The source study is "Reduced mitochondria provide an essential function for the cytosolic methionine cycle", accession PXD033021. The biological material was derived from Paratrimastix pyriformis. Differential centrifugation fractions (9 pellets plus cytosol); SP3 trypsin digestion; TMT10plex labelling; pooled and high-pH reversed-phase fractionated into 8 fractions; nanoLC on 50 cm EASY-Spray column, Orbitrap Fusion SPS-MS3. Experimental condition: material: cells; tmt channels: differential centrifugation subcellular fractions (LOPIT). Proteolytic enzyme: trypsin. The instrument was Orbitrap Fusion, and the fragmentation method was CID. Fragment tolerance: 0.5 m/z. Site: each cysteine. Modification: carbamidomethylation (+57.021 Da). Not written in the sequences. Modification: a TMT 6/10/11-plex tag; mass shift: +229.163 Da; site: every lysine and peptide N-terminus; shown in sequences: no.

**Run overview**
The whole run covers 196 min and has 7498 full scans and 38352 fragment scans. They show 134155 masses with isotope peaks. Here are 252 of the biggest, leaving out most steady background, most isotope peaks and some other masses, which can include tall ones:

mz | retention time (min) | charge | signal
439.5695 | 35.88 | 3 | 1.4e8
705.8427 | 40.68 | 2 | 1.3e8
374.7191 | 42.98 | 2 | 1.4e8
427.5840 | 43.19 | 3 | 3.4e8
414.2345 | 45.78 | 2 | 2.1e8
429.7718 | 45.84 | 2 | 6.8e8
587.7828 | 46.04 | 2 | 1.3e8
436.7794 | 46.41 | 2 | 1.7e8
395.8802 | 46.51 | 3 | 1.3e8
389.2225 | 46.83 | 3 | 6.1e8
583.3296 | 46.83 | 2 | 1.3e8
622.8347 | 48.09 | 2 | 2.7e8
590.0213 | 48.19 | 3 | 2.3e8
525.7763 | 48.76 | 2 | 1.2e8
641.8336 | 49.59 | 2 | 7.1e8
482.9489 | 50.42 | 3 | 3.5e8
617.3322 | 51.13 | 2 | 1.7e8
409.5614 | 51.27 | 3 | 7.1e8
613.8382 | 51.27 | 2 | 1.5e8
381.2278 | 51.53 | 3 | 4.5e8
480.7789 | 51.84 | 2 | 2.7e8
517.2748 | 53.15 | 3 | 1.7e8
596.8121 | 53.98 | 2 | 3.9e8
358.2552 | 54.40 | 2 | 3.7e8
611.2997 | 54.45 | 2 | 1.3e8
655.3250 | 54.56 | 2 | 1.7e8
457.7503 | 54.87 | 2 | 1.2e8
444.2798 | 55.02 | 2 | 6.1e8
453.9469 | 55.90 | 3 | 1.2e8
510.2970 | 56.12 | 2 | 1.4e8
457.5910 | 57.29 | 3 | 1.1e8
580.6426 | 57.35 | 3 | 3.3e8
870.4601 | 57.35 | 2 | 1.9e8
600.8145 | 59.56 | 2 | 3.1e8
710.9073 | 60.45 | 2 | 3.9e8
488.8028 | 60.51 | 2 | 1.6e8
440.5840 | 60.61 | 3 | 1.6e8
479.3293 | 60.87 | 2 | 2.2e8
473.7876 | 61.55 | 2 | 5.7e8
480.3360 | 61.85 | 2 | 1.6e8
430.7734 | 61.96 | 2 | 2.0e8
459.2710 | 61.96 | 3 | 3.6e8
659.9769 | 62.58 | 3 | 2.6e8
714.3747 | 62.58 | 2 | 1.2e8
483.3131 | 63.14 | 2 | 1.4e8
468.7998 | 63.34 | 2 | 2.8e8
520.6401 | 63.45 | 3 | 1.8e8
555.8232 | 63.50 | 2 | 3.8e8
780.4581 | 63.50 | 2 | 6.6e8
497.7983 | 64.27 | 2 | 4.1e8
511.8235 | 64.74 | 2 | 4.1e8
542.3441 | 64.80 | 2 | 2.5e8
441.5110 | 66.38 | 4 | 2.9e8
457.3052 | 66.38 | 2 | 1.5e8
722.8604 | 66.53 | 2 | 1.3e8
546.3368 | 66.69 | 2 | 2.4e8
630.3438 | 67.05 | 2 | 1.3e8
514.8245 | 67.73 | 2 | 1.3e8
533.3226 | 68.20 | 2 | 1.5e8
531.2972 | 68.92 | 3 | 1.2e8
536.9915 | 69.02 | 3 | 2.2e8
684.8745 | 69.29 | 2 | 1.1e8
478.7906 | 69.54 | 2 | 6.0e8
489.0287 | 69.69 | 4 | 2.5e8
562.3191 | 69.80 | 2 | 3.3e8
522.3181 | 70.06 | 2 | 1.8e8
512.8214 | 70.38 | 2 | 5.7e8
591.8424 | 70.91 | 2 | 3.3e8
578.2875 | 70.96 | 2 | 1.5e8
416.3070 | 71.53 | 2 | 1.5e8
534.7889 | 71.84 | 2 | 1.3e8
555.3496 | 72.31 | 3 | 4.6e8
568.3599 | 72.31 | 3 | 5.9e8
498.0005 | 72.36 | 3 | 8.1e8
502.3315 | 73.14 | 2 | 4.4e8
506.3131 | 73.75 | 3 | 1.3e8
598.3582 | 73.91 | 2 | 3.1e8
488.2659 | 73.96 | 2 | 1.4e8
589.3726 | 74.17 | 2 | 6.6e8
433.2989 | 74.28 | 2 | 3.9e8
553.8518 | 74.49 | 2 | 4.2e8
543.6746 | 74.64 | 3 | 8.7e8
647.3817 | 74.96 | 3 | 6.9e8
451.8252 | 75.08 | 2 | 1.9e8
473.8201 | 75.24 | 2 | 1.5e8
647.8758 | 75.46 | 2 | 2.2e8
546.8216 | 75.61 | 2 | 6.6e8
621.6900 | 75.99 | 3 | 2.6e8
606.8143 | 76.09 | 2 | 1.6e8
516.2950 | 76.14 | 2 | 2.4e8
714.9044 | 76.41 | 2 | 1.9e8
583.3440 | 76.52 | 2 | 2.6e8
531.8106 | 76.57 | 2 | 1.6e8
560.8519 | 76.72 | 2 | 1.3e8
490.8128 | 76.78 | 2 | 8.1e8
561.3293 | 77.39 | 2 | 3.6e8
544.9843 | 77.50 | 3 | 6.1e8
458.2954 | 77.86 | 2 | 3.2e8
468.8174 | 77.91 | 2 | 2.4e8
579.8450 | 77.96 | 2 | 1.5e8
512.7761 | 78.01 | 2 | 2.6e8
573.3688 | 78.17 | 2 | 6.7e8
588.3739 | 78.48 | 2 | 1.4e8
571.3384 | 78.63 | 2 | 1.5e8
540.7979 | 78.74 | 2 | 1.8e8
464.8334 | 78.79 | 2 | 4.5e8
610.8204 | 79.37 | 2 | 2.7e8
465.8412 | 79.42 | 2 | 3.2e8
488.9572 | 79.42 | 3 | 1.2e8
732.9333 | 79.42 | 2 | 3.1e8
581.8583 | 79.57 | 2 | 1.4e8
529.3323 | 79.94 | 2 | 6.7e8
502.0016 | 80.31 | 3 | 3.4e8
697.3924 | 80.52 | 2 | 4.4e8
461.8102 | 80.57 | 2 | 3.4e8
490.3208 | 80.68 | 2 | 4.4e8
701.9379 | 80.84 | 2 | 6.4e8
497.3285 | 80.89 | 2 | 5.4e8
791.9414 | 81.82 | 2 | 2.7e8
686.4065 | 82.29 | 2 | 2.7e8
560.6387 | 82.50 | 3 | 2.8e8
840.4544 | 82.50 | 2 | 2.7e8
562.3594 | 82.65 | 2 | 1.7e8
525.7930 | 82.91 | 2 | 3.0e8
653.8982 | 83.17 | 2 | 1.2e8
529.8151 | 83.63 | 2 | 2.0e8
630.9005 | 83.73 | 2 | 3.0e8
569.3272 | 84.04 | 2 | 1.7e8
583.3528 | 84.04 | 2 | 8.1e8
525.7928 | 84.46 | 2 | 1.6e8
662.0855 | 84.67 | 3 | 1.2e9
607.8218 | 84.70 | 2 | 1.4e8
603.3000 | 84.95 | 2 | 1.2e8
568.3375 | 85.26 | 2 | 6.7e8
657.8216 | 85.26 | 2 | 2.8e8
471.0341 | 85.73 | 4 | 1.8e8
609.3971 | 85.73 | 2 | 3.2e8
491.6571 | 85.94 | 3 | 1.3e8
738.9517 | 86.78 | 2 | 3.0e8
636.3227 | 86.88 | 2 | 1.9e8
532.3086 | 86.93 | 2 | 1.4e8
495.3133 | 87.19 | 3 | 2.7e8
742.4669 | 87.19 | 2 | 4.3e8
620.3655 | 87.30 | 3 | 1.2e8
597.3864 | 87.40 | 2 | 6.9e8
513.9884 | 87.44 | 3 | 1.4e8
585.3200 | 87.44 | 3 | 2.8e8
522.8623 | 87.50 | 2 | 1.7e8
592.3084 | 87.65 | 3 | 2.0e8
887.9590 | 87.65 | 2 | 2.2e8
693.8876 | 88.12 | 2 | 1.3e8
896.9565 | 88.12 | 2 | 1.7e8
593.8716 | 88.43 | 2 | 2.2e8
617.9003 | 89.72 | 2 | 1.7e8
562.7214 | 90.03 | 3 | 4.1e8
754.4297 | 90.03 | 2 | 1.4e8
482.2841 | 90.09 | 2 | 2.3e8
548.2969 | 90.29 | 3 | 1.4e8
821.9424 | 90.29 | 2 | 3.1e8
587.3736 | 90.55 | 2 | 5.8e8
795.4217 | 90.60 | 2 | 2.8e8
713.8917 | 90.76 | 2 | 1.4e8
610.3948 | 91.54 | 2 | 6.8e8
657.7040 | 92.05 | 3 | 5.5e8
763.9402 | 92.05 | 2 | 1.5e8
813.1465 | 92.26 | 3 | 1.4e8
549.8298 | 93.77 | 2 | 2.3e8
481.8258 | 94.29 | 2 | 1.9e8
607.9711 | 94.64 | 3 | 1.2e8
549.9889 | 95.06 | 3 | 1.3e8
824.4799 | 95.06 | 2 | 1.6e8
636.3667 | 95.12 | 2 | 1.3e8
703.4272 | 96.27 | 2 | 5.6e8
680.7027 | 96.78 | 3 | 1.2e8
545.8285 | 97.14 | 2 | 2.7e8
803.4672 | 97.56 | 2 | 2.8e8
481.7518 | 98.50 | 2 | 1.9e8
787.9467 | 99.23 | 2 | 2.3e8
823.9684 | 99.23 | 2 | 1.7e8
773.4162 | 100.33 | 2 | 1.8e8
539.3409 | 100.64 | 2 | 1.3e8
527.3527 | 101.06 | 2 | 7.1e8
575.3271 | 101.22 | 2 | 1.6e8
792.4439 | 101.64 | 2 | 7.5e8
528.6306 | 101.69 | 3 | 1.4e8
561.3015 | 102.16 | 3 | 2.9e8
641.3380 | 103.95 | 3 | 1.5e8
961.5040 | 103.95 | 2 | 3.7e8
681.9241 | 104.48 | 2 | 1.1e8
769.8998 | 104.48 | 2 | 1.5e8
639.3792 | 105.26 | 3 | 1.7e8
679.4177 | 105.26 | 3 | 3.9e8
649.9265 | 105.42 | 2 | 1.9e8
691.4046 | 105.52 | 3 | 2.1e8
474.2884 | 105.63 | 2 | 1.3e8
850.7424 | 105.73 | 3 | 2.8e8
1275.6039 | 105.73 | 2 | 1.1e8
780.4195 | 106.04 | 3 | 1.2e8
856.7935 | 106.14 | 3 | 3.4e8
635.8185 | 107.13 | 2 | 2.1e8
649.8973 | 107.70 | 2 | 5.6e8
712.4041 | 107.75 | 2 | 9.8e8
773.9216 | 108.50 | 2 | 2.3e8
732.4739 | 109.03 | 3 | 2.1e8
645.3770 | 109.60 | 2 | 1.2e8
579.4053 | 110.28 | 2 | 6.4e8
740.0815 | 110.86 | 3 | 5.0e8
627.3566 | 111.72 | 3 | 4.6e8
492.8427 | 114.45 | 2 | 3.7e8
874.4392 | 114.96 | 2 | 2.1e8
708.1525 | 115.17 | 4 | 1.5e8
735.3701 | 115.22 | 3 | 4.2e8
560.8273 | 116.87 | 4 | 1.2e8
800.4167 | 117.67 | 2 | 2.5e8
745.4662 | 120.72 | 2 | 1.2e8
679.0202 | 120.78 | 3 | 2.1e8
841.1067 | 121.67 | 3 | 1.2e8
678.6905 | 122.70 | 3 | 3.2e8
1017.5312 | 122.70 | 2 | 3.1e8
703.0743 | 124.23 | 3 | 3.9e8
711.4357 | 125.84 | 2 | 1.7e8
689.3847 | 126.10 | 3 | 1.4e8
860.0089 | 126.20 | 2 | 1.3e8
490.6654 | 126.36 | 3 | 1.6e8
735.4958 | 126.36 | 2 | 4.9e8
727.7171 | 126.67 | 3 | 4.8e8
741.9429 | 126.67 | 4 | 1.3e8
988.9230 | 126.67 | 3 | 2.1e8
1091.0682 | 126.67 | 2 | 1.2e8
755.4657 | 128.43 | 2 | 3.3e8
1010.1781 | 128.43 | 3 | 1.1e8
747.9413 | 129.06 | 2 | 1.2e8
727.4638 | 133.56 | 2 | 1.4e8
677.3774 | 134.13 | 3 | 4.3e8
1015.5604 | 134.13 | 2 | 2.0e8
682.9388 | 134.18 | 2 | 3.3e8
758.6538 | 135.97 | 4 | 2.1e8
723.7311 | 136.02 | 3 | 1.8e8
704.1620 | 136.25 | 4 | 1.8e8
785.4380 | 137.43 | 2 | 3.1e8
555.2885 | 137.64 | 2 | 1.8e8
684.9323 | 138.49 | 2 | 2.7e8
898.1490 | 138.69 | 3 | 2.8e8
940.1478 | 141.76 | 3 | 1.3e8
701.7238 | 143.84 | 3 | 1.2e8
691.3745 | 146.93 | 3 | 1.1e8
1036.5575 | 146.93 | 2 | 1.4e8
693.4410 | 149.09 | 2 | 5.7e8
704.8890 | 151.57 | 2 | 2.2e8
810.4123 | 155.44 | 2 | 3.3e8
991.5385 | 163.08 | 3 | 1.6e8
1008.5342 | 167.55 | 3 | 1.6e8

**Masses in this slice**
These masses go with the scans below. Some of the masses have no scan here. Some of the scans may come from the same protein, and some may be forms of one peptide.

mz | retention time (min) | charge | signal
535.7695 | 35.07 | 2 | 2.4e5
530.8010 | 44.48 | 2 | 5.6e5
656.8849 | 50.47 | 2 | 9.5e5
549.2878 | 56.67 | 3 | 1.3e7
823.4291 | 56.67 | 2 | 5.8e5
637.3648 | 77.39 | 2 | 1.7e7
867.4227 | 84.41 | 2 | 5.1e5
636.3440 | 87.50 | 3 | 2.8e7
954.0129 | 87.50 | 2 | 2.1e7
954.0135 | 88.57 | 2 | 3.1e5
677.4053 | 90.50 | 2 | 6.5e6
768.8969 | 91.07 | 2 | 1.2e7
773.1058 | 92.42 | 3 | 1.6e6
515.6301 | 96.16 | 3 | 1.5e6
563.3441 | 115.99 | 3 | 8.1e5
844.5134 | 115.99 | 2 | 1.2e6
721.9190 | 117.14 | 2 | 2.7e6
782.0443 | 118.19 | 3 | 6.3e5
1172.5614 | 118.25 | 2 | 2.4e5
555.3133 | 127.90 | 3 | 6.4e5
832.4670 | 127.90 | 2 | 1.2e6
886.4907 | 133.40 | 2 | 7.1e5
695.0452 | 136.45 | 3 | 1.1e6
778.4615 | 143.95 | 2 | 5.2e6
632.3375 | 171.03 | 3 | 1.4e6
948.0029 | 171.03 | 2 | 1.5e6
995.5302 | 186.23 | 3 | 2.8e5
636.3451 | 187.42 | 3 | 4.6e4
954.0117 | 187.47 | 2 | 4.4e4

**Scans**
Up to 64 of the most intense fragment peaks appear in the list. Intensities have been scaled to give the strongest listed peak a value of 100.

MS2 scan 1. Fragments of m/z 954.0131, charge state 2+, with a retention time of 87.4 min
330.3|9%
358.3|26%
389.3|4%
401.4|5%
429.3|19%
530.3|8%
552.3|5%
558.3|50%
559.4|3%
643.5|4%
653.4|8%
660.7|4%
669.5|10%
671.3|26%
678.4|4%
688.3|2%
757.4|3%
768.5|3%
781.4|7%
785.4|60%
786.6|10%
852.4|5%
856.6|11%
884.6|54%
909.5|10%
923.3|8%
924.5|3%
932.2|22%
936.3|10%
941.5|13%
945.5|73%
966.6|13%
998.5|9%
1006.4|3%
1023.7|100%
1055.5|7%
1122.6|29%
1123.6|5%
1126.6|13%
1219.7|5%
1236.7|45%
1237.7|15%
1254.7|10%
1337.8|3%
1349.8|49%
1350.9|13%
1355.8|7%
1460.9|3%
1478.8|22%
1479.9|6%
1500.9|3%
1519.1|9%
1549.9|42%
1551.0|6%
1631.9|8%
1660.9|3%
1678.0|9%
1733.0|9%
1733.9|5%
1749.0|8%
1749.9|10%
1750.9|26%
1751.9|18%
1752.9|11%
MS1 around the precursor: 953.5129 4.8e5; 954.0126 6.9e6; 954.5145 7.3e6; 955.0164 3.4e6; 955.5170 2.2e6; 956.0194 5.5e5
Explained peaks: y3 = 389.3, y4 = 552.3, y6 = 781.4, y7 = 852.4, y8 = 909.5, y9 = 966.6, y10 = 1023.7, y11 = 1122.6, y12 = 1236.7, y13 = 1349.8, y14 = 1478.8, y15 = 1549.9, b1 = 358.3, b2 = 429.3, b3 = 558.3, b4 = 671.3, b5 = 785.4, b6 = 884.6, b7 = 941.5, b8 = 998.5, b9 = 1055.5, b10 = 1126.6, b11 = 1254.7, b12 = 1355.8, b14 = 1631.9, b15 = 1733.0, y12-NH3 = 1219.7, y14-H2O = 1460.9, b5-NH3 = 768.5, b12-H2O = 1337.8, b13-H2O = 1500.9, a1 = 330.3, a2 = 401.4, a3 = 530.3, a4 = 643.5, a5 = 757.4, a6 = 856.6, parent-H2O 2+ = 945.5, b3 isotope = 559.4, b5 isotope = 786.6, y11 isotope = 1123.6, y13 isotope = 1350.9, y14 isotope = 1479.9, y15 isotope = 1551.0, b15 isotope = 1733.9
Top hit: QAELNVGGGAQTYITR [confident]
From: Profilin (PAPYR_7063, A0ABQ8UHU8)

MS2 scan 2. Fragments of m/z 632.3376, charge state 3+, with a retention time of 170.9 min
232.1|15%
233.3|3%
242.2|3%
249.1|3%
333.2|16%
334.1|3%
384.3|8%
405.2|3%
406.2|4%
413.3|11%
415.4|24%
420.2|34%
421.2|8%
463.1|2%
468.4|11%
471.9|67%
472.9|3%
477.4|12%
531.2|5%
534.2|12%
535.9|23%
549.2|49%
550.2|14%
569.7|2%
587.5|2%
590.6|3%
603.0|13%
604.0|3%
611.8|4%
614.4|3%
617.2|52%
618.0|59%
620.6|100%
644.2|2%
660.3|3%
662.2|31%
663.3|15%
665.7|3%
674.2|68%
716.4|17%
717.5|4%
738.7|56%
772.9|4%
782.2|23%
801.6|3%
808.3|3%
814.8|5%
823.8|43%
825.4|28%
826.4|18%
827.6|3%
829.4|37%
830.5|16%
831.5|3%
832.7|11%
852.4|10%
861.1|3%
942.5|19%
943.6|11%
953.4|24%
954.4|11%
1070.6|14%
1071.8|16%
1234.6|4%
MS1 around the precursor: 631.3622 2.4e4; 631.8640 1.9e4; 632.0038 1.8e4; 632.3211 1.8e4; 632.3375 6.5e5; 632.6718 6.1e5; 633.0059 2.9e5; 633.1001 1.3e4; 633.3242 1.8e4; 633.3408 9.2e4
Explained peaks: y2 = 232.1, y3 = 333.2, y4 = 420.2, y5 = 549.2, y6 = 662.2, y7 = 825.4, y7 2+ = 413.3, y8 = 953.4, y8 2+ = 477.4, y9 2+ = 534.2, y10 2+ = 590.6, b3 = 587.5, b4 = 716.4, b5 = 829.4, b5 2+ = 415.4, b6 = 942.5, b6 2+ = 471.9, b7 = 1070.6, b7 2+ = 535.9, b8 2+ = 617.2, b9 2+ = 674.2, b10 2+ = 738.7, b11 2+ = 782.2, b12 2+ = 832.7, b13 2+ = 861.1, y5-H2O = 531.2, y6-H2O = 644.2, y8-H2O 2+ = 468.4, b11-H2O 2+ = 772.9, b13-H2O 2+ or b13-NH3 2+ = 852.4, y4 isotope = 421.2, y5 isotope = 550.2, y6 isotope = 663.3, b4 isotope = 717.5, y7 isotope = 826.4, b5 isotope = 830.5, b6 isotope = 943.6, y8 isotope = 954.4
Top hit: DLEELIQYLESTGR [confident]
From: Uncharacterized protein (PAPYR_2587, A0ABQ8USS2)

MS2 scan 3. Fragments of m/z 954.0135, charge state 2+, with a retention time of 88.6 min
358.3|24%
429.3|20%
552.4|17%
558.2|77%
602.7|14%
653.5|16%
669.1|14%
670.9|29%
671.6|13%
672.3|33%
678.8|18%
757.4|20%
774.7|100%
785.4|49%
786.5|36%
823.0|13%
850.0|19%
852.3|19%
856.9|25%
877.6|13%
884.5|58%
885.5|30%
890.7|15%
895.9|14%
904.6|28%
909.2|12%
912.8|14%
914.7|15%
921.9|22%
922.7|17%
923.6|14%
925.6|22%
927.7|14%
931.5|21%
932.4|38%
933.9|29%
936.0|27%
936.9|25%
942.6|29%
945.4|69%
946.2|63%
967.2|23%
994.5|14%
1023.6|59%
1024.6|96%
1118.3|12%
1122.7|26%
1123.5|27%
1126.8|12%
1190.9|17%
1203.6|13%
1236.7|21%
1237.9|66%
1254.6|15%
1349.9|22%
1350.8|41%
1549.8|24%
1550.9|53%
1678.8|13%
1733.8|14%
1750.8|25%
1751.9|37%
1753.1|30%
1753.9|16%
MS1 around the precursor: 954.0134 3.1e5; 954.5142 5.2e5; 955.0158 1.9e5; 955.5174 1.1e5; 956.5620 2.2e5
The same precursor as scan 1. The peaks in common include scan 1's b11, y4, y7, y8, y10, y11, y13 and y15.
Explained peaks: y4 = 552.4, y7 = 852.3, y8 = 909.2, y10 = 1023.6, y11 = 1122.7, y13 = 1349.9, y15 = 1549.8, b1 = 358.3, b2 = 429.3, b3 = 558.2, b5 = 785.4, b6 = 884.5, b10 = 1126.8, b11 = 1254.6, a5 = 757.4, y5 or b4-H2O = 653.5, y12 or b11-H2O = 1236.7, parent-H2O 2+ = 945.4, b6 isotope = 885.5
Top hit: QAELNVGGGAQTYITR [confident]
From: Profilin (PAPYR_7063, A0ABQ8UHU8)

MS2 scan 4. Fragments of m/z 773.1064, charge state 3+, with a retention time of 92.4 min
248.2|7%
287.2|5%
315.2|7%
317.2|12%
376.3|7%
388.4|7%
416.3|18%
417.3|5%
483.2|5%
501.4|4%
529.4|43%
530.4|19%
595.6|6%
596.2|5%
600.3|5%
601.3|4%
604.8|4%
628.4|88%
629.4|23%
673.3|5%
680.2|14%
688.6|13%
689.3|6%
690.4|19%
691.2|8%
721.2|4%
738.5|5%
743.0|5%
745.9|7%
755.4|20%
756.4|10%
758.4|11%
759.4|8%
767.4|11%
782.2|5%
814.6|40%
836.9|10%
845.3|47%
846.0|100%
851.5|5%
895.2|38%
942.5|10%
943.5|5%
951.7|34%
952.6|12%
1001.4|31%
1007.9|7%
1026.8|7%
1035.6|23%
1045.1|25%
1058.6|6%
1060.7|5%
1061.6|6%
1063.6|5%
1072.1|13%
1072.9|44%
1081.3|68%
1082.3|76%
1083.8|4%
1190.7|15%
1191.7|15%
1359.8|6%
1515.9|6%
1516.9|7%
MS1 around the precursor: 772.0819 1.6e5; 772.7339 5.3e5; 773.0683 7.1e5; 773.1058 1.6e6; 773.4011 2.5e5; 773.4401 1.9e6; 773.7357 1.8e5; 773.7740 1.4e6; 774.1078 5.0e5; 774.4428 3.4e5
Explained peaks: y6 = 755.4, y12 2+ = 688.6, y15 2+ = 845.3, y16 2+ = 895.2, y17 2+ = 951.7, y18 2+ = 1001.4, b1 = 317.2, b2 = 416.3, b3 = 529.4, b4 = 628.4, b7 = 942.5, b13 2+ = 782.2, b18 2+ = 1072.1, y2-NH3 = 287.2, y6-NH3 = 738.5, y10-NH3 = 1190.7, a2 = 388.4, a3 = 501.4, y15-NH3 2+ or y15-H2O 2+ = 836.9, parent-H2O 3+ = 767.4, b4 isotope = 629.4, y6 isotope = 756.4, b7 isotope = 943.5
Top hit: SVLVPGCPAPAQRPQLLER [confident]
From: Dynein light intermediate chain (PAPYR_3494, A0ABQ8UMP4)

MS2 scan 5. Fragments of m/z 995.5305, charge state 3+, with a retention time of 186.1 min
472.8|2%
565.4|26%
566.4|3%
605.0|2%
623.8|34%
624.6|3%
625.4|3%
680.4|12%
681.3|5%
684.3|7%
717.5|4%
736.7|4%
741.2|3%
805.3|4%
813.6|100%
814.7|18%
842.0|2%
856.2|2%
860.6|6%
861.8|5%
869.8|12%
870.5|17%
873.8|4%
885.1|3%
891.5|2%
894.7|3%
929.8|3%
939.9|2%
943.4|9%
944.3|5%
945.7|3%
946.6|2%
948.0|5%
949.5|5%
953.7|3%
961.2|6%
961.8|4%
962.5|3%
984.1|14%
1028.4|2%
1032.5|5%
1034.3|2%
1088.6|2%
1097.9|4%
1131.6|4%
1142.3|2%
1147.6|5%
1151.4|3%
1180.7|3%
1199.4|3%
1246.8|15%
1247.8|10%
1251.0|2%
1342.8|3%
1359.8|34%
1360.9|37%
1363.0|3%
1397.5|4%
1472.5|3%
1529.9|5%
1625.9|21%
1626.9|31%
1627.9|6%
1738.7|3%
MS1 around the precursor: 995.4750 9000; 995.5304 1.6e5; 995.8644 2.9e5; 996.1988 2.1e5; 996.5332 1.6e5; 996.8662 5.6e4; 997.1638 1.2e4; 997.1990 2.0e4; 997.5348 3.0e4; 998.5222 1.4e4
Explained peaks: y6 = 684.3, y9 = 1032.5, y10 = 1131.6, y15 = 1625.9, y15 2+ = 813.6, y16 2+ = 869.8, b6 = 860.6, b8 = 1147.6, b9 = 1246.8, b9 2+ = 623.8, b10 = 1359.8, b10 2+ = 680.4, b7-H2O = 943.4, b8-H2O 2+ = 565.4, b10-NH3 = 1342.8, b7-H2O isotope = 944.3, b9 isotope = 1247.8
Top hit: FN(deam)GTPLTWVIPGPDQVFSNGPELLR [leaning]
From: Atrazine chlorohydrolase (PAPYR_8867, A0ABQ8U9P2), if the peptide is right

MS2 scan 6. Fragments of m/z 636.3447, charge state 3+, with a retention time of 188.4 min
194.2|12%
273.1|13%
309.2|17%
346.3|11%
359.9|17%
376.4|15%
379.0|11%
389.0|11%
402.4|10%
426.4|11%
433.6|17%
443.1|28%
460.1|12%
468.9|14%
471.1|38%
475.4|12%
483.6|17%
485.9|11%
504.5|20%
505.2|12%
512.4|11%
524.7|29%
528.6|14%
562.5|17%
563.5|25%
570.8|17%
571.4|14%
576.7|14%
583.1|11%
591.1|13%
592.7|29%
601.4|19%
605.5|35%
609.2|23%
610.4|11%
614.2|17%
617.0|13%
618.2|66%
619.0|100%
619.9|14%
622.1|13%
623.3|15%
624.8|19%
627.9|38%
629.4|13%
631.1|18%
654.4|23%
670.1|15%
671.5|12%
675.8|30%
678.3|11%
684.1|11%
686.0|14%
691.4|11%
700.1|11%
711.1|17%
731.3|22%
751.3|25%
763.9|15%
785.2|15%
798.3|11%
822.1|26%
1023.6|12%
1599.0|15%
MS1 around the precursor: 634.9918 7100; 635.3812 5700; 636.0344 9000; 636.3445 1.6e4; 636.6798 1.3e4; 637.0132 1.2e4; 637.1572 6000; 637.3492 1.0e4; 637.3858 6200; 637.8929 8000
Same neutral mass as scan 1, in a different charge state, but 101 min later. Shared peaks include that scan's b4, y3 and y10.
Explained peaks: y3 = 389.0, y10 = 1023.6, y10 2+ = 512.4, y12 2+ = 619.0, y13 2+ = 675.8, b4 = 671.5, b7 2+ = 471.1, b9 2+ = 528.6, b11 2+ = 627.9, b12 2+ = 678.3, b4-NH3 = 654.4
Top hit: QAELNVGGGAQTYITR [fairly confident]
From: Profilin (PAPYR_7063, A0ABQ8UHU8)

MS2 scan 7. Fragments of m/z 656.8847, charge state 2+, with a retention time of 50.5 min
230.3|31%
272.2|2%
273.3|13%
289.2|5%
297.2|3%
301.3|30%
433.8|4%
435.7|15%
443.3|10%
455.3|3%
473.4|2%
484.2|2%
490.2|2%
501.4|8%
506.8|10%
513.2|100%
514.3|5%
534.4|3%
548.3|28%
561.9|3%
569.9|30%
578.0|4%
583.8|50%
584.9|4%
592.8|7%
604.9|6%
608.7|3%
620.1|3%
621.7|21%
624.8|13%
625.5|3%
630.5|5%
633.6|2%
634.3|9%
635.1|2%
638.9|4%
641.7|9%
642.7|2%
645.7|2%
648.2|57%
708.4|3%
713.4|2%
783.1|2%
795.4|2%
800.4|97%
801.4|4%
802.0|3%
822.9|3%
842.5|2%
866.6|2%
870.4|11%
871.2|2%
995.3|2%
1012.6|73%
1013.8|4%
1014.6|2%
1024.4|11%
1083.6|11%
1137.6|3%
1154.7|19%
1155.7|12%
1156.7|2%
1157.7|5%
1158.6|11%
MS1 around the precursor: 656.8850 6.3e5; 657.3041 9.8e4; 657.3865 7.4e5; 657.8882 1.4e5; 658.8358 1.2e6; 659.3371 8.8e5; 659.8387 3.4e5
Explained peaks: y4 = 443.3, y5 = 800.4, y7 = 1012.6, y7 2+ = 506.8, b1 = 301.3, b3 = 513.2, b4 = 870.4, b4 2+ = 435.7, b6 2+ = 548.3, b7 2+ = 583.8, a1 = 273.3, parent-H2O 2+ = 648.2, b3 isotope = 514.3, y5 isotope = 801.4, y7 isotope = 1013.8
Top hit: APDKPQAQ [fairly confident]
From: TLC domain (PAPYR_1922, A0ABQ8UTV7)

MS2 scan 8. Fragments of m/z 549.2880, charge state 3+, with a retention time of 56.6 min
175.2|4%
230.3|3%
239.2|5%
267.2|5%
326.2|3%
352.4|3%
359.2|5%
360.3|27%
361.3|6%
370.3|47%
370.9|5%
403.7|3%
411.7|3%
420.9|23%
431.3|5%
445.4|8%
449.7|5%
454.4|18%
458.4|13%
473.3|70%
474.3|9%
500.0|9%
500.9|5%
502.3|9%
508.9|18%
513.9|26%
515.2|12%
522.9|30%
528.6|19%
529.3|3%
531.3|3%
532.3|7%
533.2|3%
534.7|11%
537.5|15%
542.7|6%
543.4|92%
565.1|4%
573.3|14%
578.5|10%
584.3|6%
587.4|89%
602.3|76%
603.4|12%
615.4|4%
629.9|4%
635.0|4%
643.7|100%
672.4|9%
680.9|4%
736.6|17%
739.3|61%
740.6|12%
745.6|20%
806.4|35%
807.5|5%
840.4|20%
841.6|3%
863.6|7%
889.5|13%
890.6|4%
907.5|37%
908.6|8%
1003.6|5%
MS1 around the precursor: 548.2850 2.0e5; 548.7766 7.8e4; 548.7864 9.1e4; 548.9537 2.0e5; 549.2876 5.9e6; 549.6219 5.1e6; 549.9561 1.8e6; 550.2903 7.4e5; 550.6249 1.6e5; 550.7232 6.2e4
Explained peaks: y1 = 175.2, y3 = 360.3, y4 = 473.3, y5 = 602.3, y6 = 739.3, y6 2+ = 370.3, y7 = 840.4, y7 2+ = 420.9, y8 = 1003.6, y8 2+ = 502.3, b1 = 359.2, b3 = 515.2, b5 = 806.4, b6 = 907.5, b6 2+ = 454.4, b7 2+ = 522.9, b8 2+ = 587.4, b10 2+ = 672.4, b11 2+ = 736.6, y5-H2O = 584.3, y7-H2O 2+ = 411.7, b6-H2O = 889.5, b6-H2O 2+ = 445.4, b7-H2O 2+ = 513.9, b8-H2O 2+ = 578.5, a4 = 615.4, parent-H2O 3+ = 543.4, y3 isotope = 361.3, y4 isotope = 474.3, y5 isotope = 603.4, b5 isotope = 807.5, y7 isotope = 841.6, b6-H2O isotope = 890.6, b6 isotope = 908.6
Top hit: EVGQYTHEIGQR [confident]
From: Atrazine chlorohydrolase (PAPYR_8867, A0ABQ8U9P2)

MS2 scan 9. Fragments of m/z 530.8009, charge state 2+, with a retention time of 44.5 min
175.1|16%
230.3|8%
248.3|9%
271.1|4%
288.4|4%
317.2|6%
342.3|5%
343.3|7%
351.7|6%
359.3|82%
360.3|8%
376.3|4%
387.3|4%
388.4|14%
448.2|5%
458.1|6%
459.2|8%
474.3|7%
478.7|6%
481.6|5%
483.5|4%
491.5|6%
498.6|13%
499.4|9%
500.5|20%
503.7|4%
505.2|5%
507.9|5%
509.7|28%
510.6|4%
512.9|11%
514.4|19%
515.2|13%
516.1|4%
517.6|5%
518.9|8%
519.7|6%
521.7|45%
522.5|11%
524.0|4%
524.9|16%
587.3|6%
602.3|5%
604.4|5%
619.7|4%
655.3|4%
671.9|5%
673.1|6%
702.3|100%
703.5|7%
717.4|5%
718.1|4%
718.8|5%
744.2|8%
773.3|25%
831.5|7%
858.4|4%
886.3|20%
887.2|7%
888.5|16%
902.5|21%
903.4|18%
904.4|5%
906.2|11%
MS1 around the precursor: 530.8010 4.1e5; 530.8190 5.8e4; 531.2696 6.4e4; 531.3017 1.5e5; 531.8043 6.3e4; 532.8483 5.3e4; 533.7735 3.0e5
Explained peaks: y1 = 175.1, y3 = 359.3, y4 = 474.3, y5 = 602.3, b1 = 317.2, b2 = 388.4, b3 = 459.2, b4 = 587.3, b5 = 702.3, b6 = 773.3, b7 = 886.3, y2-NH3 = 271.1, y3-NH3 = 342.3, y6-H2O = 655.3, parent-H2O 2+ = 521.7, b5 isotope = 703.5, b7 isotope = 887.2
Top hit: SAAQDALR [confident]
From: Uncharacterized protein (PAPYR_2286, A0ABQ8UV54)

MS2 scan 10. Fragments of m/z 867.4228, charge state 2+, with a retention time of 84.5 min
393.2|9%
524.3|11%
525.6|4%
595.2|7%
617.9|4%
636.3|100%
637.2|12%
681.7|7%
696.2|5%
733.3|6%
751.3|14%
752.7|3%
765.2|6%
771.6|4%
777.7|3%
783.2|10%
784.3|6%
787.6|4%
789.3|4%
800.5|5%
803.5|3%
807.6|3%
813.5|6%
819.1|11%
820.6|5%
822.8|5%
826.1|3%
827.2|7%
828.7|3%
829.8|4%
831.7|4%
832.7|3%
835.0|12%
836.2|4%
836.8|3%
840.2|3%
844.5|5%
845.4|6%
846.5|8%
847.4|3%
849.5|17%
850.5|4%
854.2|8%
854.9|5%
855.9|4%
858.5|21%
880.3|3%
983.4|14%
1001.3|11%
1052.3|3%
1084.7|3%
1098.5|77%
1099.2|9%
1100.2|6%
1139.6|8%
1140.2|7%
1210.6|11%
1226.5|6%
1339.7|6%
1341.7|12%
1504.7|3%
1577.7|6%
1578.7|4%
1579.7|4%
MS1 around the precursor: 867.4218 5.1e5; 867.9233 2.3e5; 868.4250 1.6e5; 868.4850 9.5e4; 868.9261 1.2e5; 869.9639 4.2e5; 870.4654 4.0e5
Explained peaks: y6 = 636.3, y7 = 751.3, y8 = 880.3, y11 = 1139.6, y12 = 1210.6, y13 = 1341.7, b1 = 393.2, b2 = 524.3, b3 = 595.2, b5 = 783.2, b6 = 854.2, b7 = 983.4, b8 = 1098.5, b10 = 1226.5, b11 = 1339.7, y7-H2O = 733.3, b5-H2O = 765.2, parent-H2O 2+ = 858.5, y6 isotope = 637.2, b5 isotope = 784.3
Top hit: YMASTAEN(deam)GALYGR [confident]
From: Profilin (PAPYR_7063, A0ABQ8UHU8)

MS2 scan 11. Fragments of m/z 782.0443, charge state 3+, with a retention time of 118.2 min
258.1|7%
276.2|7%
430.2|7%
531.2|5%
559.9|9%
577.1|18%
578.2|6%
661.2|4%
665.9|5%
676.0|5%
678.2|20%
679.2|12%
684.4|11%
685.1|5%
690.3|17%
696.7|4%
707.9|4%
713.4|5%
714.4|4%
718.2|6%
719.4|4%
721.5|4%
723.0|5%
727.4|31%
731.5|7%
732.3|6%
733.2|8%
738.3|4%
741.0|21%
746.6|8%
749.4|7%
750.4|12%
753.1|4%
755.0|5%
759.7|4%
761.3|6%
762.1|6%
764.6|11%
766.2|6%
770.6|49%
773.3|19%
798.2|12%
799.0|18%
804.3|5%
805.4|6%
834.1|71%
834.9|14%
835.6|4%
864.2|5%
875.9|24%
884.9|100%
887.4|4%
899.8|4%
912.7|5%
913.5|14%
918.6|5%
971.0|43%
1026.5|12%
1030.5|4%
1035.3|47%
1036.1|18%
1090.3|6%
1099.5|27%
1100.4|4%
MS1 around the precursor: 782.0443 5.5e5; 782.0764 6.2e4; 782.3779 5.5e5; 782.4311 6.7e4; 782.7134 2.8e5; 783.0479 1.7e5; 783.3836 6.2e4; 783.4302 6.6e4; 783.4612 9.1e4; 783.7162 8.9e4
Explained peaks: y2 = 276.2, y5 = 577.1, y6 = 678.2, y7 = 749.4, y8 = 864.2, y14 2+ = 770.6, b4 = 690.3, b5 = 804.3, b7 = 1030.5, b10 2+ = 684.4, b11 2+ = 741.0, b12 2+ = 798.2, b13 2+ = 834.1, b14 2+ = 884.9, b17 2+ = 1035.3, b18 2+ = 1099.5, y6-NH3 = 661.2, b14-NH3 2+ or b14-H2O 2+ = 875.9, y5 isotope = 578.2, y6 isotope = 679.2
Top hit: FLEANPELHSLDATGDEQE [confident]
From: Ras-related protein Rab-21 (PAPYR_4346, A0ABQ8UK62)

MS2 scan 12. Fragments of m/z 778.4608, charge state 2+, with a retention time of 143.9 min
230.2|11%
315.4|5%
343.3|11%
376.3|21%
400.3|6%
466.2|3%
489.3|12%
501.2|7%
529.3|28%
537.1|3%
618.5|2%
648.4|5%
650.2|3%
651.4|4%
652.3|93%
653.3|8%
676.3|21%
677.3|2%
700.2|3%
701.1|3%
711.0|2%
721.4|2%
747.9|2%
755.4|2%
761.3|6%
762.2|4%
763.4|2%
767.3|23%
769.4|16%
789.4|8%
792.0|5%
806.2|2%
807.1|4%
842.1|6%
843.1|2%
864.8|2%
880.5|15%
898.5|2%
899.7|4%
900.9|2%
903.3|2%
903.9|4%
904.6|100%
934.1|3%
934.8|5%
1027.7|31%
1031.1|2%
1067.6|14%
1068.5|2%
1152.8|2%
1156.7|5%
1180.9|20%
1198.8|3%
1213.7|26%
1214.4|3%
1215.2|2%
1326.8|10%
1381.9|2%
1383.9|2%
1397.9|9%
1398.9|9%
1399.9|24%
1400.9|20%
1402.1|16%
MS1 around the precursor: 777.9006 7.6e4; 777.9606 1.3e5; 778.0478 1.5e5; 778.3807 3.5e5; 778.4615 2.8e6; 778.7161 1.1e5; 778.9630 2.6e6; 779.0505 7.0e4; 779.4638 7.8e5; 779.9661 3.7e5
Explained peaks: y1 = 376.3, y2 = 489.3, y3 = 652.3, y4 = 767.3, y5 = 880.5, y6 = 1027.7, y7 = 1156.7, y8 = 1213.7, b1 = 343.3, b2 = 400.3, b3 = 529.3, b4 = 676.3, b5 = 789.4, b6 = 904.6, b7 = 1067.6, a1 = 315.4, a3 = 501.2, a4 = 648.4, parent-H2O 2+ = 769.4, y3 isotope = 653.3, b4 isotope = 677.3, b7 isotope = 1068.5
Top hit: LGEFIDYLK [confident]
From: Profilin (PAPYR_7063, A0ABQ8UHU8)

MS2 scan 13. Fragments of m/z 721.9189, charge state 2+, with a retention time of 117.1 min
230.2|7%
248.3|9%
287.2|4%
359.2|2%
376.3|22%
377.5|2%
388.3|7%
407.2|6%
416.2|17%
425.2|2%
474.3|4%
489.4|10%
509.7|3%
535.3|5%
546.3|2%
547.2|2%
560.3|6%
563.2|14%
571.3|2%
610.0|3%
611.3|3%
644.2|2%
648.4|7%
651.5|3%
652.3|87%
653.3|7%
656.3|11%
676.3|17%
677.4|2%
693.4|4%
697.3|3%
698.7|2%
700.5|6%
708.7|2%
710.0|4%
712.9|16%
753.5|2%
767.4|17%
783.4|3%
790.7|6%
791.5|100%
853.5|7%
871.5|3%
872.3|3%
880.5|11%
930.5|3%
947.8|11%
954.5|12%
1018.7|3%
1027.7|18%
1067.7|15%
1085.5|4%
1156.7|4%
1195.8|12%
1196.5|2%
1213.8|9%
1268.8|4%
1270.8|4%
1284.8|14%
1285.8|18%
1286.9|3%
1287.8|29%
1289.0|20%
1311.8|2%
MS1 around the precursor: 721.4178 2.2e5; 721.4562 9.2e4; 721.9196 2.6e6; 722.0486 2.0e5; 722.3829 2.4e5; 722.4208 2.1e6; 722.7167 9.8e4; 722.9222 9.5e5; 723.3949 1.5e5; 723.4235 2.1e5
Against scan 12, the neutral mass is about 113.08 Da lighter. Recurring here: that scan's y1, y2, y3, y4, y5, y6 and y7. Shifted by that mass: scan 12's b2 to 287.2 (b1 here), b3 to 416.2 (b2 here), b4 to 563.2 (b3 here), b5 to 676.3 (b4 here), b6 to 791.5 (b5 here).
Explained peaks: y1 = 376.3, y2 = 489.4, y3 = 652.3, y4 = 767.4, y5 = 880.5, y6 = 1027.7, y7 = 1156.7, b1 = 287.2, b2 = 416.2, b3 = 563.2, b4 = 676.3, b5 = 791.5, b6 = 954.5, b7 = 1067.7, y1-NH3 = 359.2, a2 = 388.3, a3 = 535.3, a4 = 648.4, parent-H2O 2+ = 712.9, y1 isotope = 377.5, y3 isotope = 653.3, b4 isotope = 677.4
Top hit: GEFIDYLK [confident]
From: Profilin (PAPYR_7063, A0ABQ8UHU8)

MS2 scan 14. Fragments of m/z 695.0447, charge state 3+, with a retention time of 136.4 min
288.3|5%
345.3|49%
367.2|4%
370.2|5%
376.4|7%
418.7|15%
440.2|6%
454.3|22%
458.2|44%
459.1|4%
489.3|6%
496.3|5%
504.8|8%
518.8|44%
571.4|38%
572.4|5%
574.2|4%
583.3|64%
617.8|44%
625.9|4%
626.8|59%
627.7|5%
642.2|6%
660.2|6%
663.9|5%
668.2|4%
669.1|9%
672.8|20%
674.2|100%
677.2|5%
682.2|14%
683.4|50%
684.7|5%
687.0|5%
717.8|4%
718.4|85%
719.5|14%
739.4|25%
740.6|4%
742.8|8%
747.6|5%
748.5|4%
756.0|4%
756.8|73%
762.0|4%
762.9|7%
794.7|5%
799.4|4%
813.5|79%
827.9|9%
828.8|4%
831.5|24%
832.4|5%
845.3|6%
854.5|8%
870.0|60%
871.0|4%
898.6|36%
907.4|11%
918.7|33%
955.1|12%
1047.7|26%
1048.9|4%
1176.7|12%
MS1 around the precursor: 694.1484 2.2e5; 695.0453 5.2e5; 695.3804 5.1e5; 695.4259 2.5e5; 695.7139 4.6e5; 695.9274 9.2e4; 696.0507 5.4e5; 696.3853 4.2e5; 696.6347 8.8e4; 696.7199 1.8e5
Explained peaks: y2 = 288.3, y3 = 345.3, y4 = 458.2, y5 = 571.4, y6 = 718.4, y7 = 831.5, y8 = 918.7, y9 = 1047.7, y10 = 1176.7, y12 2+ = 672.8, y14 2+ = 794.7, b1 = 367.2, b2 = 496.3, b3 = 682.2, b4 = 739.4, b4 2+ = 370.2, b5 2+ = 418.7, b6 = 907.4, b6 2+ = 454.3, b7 2+ = 518.8, b8 2+ = 583.3, b9 2+ = 626.8, b10 2+ = 683.4, b11 2+ = 756.8, b13 2+ = 870.0, b14 2+ = 898.6, b15 2+ = 955.1, b9-H2O 2+ = 617.8, b12 2+ or y7-H2O = 813.5, y4 isotope = 459.1, y5 isotope = 572.4, y6 isotope = 719.5, y7 isotope = 832.4, y9 isotope = 1048.9
Top hit: HEWGPAEESLFILGLR [confident]
From: Uncharacterized protein (PAPYR_2587, A0ABQ8USS2)

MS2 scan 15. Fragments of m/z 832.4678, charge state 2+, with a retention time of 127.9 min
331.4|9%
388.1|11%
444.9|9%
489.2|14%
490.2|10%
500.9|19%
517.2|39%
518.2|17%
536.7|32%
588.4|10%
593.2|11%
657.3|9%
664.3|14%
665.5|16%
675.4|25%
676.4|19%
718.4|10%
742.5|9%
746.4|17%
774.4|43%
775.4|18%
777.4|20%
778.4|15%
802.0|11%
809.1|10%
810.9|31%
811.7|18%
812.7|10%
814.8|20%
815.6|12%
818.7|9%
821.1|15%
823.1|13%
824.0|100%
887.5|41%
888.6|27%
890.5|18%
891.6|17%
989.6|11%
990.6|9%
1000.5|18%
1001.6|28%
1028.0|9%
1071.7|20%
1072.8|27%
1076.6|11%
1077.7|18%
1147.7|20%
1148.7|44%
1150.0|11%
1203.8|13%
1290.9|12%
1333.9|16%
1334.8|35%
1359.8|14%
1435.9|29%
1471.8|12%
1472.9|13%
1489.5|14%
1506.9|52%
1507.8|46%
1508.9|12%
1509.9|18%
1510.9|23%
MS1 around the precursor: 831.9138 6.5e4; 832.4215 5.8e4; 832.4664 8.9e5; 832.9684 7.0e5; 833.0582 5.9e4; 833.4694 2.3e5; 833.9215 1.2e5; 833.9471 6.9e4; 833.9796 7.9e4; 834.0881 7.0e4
Explained peaks: y5 = 593.2, y6 = 664.3, y7 = 777.4, y8 = 890.5, y9 = 989.6, y10 = 1076.6, y11 = 1147.7, b2 = 388.1, b3 = 517.2, b4 = 588.4, b5 = 675.4, b6 = 774.4, b7 = 887.5, b8 = 1000.5, b9 = 1071.7, b5-H2O = 657.3, b13-H2O = 1471.8, a3 = 489.2, a6 = 746.4, b3 isotope = 518.2, b6 isotope = 775.4, b7 isotope = 888.6, y9 isotope = 990.6
Top hit: TGEASVLLAMSSLR [confident]
From: Uncharacterized protein (PAPYR_2286, A0ABQ8UV54)

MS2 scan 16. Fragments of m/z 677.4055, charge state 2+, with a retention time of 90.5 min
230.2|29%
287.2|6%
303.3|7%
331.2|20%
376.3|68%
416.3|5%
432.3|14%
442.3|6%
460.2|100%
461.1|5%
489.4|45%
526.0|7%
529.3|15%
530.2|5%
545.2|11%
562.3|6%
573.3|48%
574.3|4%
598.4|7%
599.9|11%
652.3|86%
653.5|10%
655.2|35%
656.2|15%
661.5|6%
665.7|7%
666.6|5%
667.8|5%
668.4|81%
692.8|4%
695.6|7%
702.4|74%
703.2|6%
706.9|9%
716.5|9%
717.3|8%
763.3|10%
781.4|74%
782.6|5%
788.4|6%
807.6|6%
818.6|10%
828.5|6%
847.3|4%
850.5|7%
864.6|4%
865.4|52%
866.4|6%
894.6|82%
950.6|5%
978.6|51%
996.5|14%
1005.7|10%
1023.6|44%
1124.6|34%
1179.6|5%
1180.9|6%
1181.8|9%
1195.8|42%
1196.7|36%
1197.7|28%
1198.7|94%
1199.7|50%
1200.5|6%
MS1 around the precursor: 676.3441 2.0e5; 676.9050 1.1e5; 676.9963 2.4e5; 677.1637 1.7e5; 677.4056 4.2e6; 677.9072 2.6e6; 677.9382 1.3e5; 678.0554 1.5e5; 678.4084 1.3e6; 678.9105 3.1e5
Explained peaks: y1 = 376.3, y2 = 489.4, y3 = 652.3, y4 = 781.4, y5 = 894.6, y6 = 1023.6, b1 = 331.2, b2 = 460.2, b3 = 573.3, b4 = 702.4, b5 = 865.4, b6 = 978.6, b2-H2O = 442.3, a1 = 303.3, a2 = 432.3, a6 = 950.6, parent-H2O 2+ = 668.4, b2 isotope = 461.1, b3 isotope = 574.3, b4 isotope = 703.2, y4 isotope = 782.6, b5 isotope = 866.4
Top hit: TEIEYLK [confident]
From: Atrazine chlorohydrolase (PAPYR_8867, A0ABQ8U9P2)

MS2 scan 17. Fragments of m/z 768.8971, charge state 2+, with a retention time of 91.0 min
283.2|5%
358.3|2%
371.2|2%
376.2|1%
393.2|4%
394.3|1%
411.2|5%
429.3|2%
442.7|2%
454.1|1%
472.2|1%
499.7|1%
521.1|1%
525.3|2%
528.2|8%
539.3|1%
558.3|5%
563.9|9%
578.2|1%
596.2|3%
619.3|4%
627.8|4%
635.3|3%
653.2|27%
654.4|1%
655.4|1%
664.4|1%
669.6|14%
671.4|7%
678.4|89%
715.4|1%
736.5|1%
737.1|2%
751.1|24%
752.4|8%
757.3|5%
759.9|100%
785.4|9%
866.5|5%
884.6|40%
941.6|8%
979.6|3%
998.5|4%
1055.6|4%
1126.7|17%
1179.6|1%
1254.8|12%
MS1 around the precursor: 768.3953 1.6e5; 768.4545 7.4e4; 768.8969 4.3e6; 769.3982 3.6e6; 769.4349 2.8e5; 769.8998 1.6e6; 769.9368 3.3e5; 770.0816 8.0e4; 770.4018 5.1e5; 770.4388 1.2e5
Against scan 1, the neutral mass is about 370.23 Da lighter. The peaks in common include that scan's b4, b5, b6, b7, b8, b9, b10 and b11. Moved by the same mass: that scan's y8 to 539.3 (y5 here), y9 to 596.2 (y6 here), y10 to 653.2 (y7 here), y13 to 979.6 (y10 here).
Explained peaks: y2 = 283.2, y5 = 539.3, y6 = 596.2, y7 = 653.2, y10 = 979.6, b1 = 358.3, b3 = 558.3, b4 = 671.4, b5 = 785.4, b6 = 884.6, b7 = 941.6, b8 = 998.5, b9 = 1055.6, b10 = 1126.7, b11 = 1254.8, y3-H2O = 393.2, y7-H2O = 635.3, a5 = 757.3, parent-H2O 2+ = 759.9
Top hit: QAELNVGGGAQTY [confident]
From: Profilin (PAPYR_7063, A0ABQ8UHU8)

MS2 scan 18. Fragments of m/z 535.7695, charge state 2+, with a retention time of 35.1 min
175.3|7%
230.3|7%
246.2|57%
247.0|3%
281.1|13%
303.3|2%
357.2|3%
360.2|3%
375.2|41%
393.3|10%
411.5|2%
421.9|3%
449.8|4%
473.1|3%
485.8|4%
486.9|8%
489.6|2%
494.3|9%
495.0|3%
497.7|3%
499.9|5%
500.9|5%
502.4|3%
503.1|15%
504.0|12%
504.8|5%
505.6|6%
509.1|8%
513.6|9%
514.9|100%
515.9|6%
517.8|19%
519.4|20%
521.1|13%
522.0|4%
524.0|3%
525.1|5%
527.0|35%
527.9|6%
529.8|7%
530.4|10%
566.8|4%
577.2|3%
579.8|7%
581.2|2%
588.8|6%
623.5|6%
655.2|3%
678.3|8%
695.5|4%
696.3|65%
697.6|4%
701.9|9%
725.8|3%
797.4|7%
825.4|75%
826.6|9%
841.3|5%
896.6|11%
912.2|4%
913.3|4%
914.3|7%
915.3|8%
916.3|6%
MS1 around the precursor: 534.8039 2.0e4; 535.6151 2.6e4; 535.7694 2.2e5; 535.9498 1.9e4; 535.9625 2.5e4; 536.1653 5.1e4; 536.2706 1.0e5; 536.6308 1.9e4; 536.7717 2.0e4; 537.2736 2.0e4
Explained peaks: y1 = 175.3, y2 = 246.2, y3 = 375.2, y5 = 577.2, y6 = 678.3, b1 = 393.3, b2 = 494.3, b3 = 581.2, b4 = 696.3, b5 = 825.4, b6 = 896.6, y3-H2O = 357.2, parent-H2O 2+ = 527.0
Top hit: YTSDEAR [fairly confident]
From: Eukaryotic translation initiation factor 4C (PAPYR_1565, A0ABQ8UYP3)

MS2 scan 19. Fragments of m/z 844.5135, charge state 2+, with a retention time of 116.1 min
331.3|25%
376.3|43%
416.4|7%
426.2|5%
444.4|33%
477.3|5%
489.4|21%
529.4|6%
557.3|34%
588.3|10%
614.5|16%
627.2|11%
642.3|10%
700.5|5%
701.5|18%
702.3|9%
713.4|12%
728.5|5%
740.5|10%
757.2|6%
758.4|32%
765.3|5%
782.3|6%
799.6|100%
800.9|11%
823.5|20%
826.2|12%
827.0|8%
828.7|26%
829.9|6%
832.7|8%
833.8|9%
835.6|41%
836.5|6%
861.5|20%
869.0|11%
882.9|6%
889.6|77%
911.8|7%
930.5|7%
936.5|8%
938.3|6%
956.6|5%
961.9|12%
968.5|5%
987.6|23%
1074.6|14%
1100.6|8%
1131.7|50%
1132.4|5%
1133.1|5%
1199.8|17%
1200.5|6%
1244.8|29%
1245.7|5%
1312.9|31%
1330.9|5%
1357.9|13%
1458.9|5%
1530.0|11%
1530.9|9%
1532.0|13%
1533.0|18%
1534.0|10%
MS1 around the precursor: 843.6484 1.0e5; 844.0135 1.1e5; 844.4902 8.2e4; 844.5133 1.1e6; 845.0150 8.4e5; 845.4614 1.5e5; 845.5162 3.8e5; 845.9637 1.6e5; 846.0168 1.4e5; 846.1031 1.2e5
Explained peaks: y1 = 376.3, y2 = 489.4, y5 = 799.6, y6 = 930.5, y7 = 987.6, y8 = 1074.6, y9 = 1131.7, y10 = 1244.8, y11 = 1357.9, b1 = 331.3, b2 = 444.4, b3 = 557.3, b4 = 614.5, b5 = 701.5, b6 = 758.4, b7 = 889.6, b9 = 1100.6, b10 = 1199.8, b11 = 1312.9, b2-H2O = 426.2, b6-H2O = 740.5, b8-H2O = 968.5, a2 = 416.4, a7 = 861.5, parent-H2O 2+ = 835.6, b5 isotope = 702.3, y10 isotope = 1245.7
Top hit: TILGSGMPNVIK [confident]
From: Atrazine chlorohydrolase (PAPYR_8867, A0ABQ8U9P2)

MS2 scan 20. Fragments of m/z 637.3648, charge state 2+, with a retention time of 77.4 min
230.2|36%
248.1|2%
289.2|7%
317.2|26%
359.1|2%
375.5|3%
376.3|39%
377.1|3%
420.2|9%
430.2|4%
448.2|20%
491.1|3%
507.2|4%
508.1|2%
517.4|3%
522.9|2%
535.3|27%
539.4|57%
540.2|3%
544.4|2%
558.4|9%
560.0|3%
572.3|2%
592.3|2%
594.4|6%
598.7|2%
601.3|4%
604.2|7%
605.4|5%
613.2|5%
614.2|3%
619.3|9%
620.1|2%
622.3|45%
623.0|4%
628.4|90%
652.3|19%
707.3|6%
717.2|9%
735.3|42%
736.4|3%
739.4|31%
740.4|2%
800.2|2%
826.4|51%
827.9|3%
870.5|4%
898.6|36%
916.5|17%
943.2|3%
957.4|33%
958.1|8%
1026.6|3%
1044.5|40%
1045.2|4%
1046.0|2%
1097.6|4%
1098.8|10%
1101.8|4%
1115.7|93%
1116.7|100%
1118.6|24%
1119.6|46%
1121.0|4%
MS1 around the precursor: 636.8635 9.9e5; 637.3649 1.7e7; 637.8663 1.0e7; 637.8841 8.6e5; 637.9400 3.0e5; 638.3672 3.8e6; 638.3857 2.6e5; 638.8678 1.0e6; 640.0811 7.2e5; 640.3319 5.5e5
Explained peaks: y1 = 376.3, y2 = 539.4, y3 = 652.3, y4 = 739.4, y5 = 826.4, y6 = 957.4, b1 = 317.2, b2 = 448.2, b3 = 535.3, b4 = 622.3, b5 = 735.3, b6 = 898.6, b2-H2O = 430.2, b3-H2O = 517.4, b4-H2O = 604.2, b5-H2O = 717.2, a1 = 289.2, a2 = 420.2, a3 = 507.2, a4 = 594.4, a5 = 707.3, a6 = 870.5, parent-H2O 2+ = 628.4, y2 isotope = 540.2, b5 isotope = 736.4, y4 isotope = 740.4
Top hit: SMSSLYK [confident]
From: TLC domain (PAPYR_1922, A0ABQ8UTV7)

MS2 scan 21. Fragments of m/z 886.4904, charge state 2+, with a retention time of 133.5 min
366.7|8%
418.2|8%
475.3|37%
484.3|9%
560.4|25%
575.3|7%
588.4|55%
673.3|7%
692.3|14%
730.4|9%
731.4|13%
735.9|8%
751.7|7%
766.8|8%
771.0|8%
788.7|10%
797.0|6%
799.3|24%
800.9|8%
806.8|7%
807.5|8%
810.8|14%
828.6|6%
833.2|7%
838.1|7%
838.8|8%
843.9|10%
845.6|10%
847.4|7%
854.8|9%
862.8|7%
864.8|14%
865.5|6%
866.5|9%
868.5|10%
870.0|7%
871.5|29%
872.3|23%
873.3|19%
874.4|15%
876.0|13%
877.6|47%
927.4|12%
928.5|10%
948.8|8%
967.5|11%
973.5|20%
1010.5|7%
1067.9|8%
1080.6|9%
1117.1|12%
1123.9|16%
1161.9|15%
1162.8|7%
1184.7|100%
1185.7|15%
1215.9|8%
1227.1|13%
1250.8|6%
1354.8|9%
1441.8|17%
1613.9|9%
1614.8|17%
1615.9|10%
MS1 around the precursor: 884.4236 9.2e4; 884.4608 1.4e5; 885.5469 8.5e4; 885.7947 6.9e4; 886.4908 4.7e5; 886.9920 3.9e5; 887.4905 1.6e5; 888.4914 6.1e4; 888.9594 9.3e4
Explained peaks: y5 = 692.3, y8 = 973.5, y10 = 1184.7, y12 = 1354.8, y13 = 1441.8, b2 = 418.2, b3 = 475.3, b4 = 588.4, b6 = 799.3, b8 = 967.5, b9 = 1080.6, a4 = 560.4, parent-H2O 2+ = 877.6, y10 isotope = 1185.7
Top hit: TSGLPNPALSMIWR [confident]
From: Epidermal growth factor receptor substrate 15 (PAPYR_9630, A0ABQ8U7U6)

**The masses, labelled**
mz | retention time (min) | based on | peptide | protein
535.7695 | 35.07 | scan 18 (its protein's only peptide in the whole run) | YTSDEAR | Eukaryotic translation initiation factor 4C (A0ABQ8UYP3) (rests on one peptide)
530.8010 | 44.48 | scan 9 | SAAQDALR | Uncharacterized protein (A0ABQ8UV54)
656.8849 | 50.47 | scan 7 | APDKPQAQ | TLC domain (A0ABQ8UTV7)
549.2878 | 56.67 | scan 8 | EVGQYTHEIGQR | Atrazine chlorohydrolase (A0ABQ8U9P2)
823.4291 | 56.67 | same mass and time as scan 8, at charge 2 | EVGQYTHEIGQR | Atrazine chlorohydrolase (A0ABQ8U9P2)
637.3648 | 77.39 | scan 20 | SMSSLYK | TLC domain (A0ABQ8UTV7)
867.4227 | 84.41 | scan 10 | YMASTAEN(deam)GALYGR | Profilin (A0ABQ8UHU8)
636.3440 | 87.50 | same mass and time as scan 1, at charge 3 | QAELNVGGGAQTYITR | Profilin (A0ABQ8UHU8)
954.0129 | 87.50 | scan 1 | QAELNVGGGAQTYITR | Profilin (A0ABQ8UHU8)
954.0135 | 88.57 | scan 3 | QAELNVGGGAQTYITR | Profilin (A0ABQ8UHU8)
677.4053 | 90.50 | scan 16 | TEIEYLK | Atrazine chlorohydrolase (A0ABQ8U9P2)
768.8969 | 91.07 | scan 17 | QAELNVGGGAQTY | Profilin (A0ABQ8UHU8)
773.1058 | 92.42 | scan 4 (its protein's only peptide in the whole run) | SVLVPGCPAPAQRPQLLER | Dynein light intermediate chain (A0ABQ8UMP4) (rests on one peptide)
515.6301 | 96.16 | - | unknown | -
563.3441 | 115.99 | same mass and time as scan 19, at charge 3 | TILGSGMPNVIK | Atrazine chlorohydrolase (A0ABQ8U9P2)
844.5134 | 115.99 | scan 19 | TILGSGMPNVIK | Atrazine chlorohydrolase (A0ABQ8U9P2)
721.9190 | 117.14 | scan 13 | GEFIDYLK | Profilin (A0ABQ8UHU8)
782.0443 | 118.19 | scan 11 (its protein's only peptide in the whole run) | FLEANPELHSLDATGDEQE | Ras-related protein Rab-21 (A0ABQ8UK62) (rests on one peptide)
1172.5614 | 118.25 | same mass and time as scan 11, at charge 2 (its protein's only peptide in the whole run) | FLEANPELHSLDATGDEQE | Ras-related protein Rab-21 (A0ABQ8UK62) (rests on one peptide)
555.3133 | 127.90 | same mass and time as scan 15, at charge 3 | TGEASVLLAMSSLR | Uncharacterized protein (A0ABQ8UV54)
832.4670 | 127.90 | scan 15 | TGEASVLLAMSSLR | Uncharacterized protein (A0ABQ8UV54)
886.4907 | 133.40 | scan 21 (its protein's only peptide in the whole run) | TSGLPNPALSMIWR | Epidermal growth factor receptor substrate 15 (A0ABQ8U7U6) (rests on one peptide)
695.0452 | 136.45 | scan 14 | HEWGPAEESLFILGLR | Uncharacterized protein (A0ABQ8USS2)
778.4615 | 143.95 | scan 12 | LGEFIDYLK | Profilin (A0ABQ8UHU8)
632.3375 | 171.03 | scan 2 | DLEELIQYLESTGR | Uncharacterized protein (A0ABQ8USS2)
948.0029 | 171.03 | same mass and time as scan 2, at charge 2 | DLEELIQYLESTGR | Uncharacterized protein (A0ABQ8USS2)
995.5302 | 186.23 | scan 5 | FN(deam)GTPLTWVIPGPDQVFSNGPELLR (uncertain) | Atrazine chlorohydrolase (A0ABQ8U9P2), if the peptide is right
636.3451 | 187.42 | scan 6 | QAELNVGGGAQTYITR | Profilin (A0ABQ8UHU8)
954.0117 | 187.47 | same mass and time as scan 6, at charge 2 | QAELNVGGGAQTYITR | Profilin (A0ABQ8UHU8)

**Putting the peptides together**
- Scans 1, 3, 6, 10, 12, 13 and 17: 5 peptides of Profilin (PAPYR_7063, A0ABQ8UHU8). These scans cover residues 55-70, 86-99 and 134-142 of its 146 residues.
- Scans 2 and 14: 2 peptides of Uncharacterized protein (PAPYR_2587, A0ABQ8USS2). These scans cover residues 119-134 and 207-220 of its 720 residues.
- Scans 7 and 20: 2 peptides of TLC domain (PAPYR_1922, A0ABQ8UTV7). These scans cover residues 31-37 and 269-276 of its 276 residues.
- Scans 8, 16 and 19: 3 peptides of Atrazine chlorohydrolase (PAPYR_8867, A0ABQ8U9P2). These scans cover residues 67-78, 301-307 and 347-358 of its 518 residues. Scan 5 may belong here too.
- Scans 9 and 15: 2 peptides of Uncharacterized protein (PAPYR_2286, A0ABQ8UV54). These scans cover residues 26-39 and 50-57 of its 382 residues.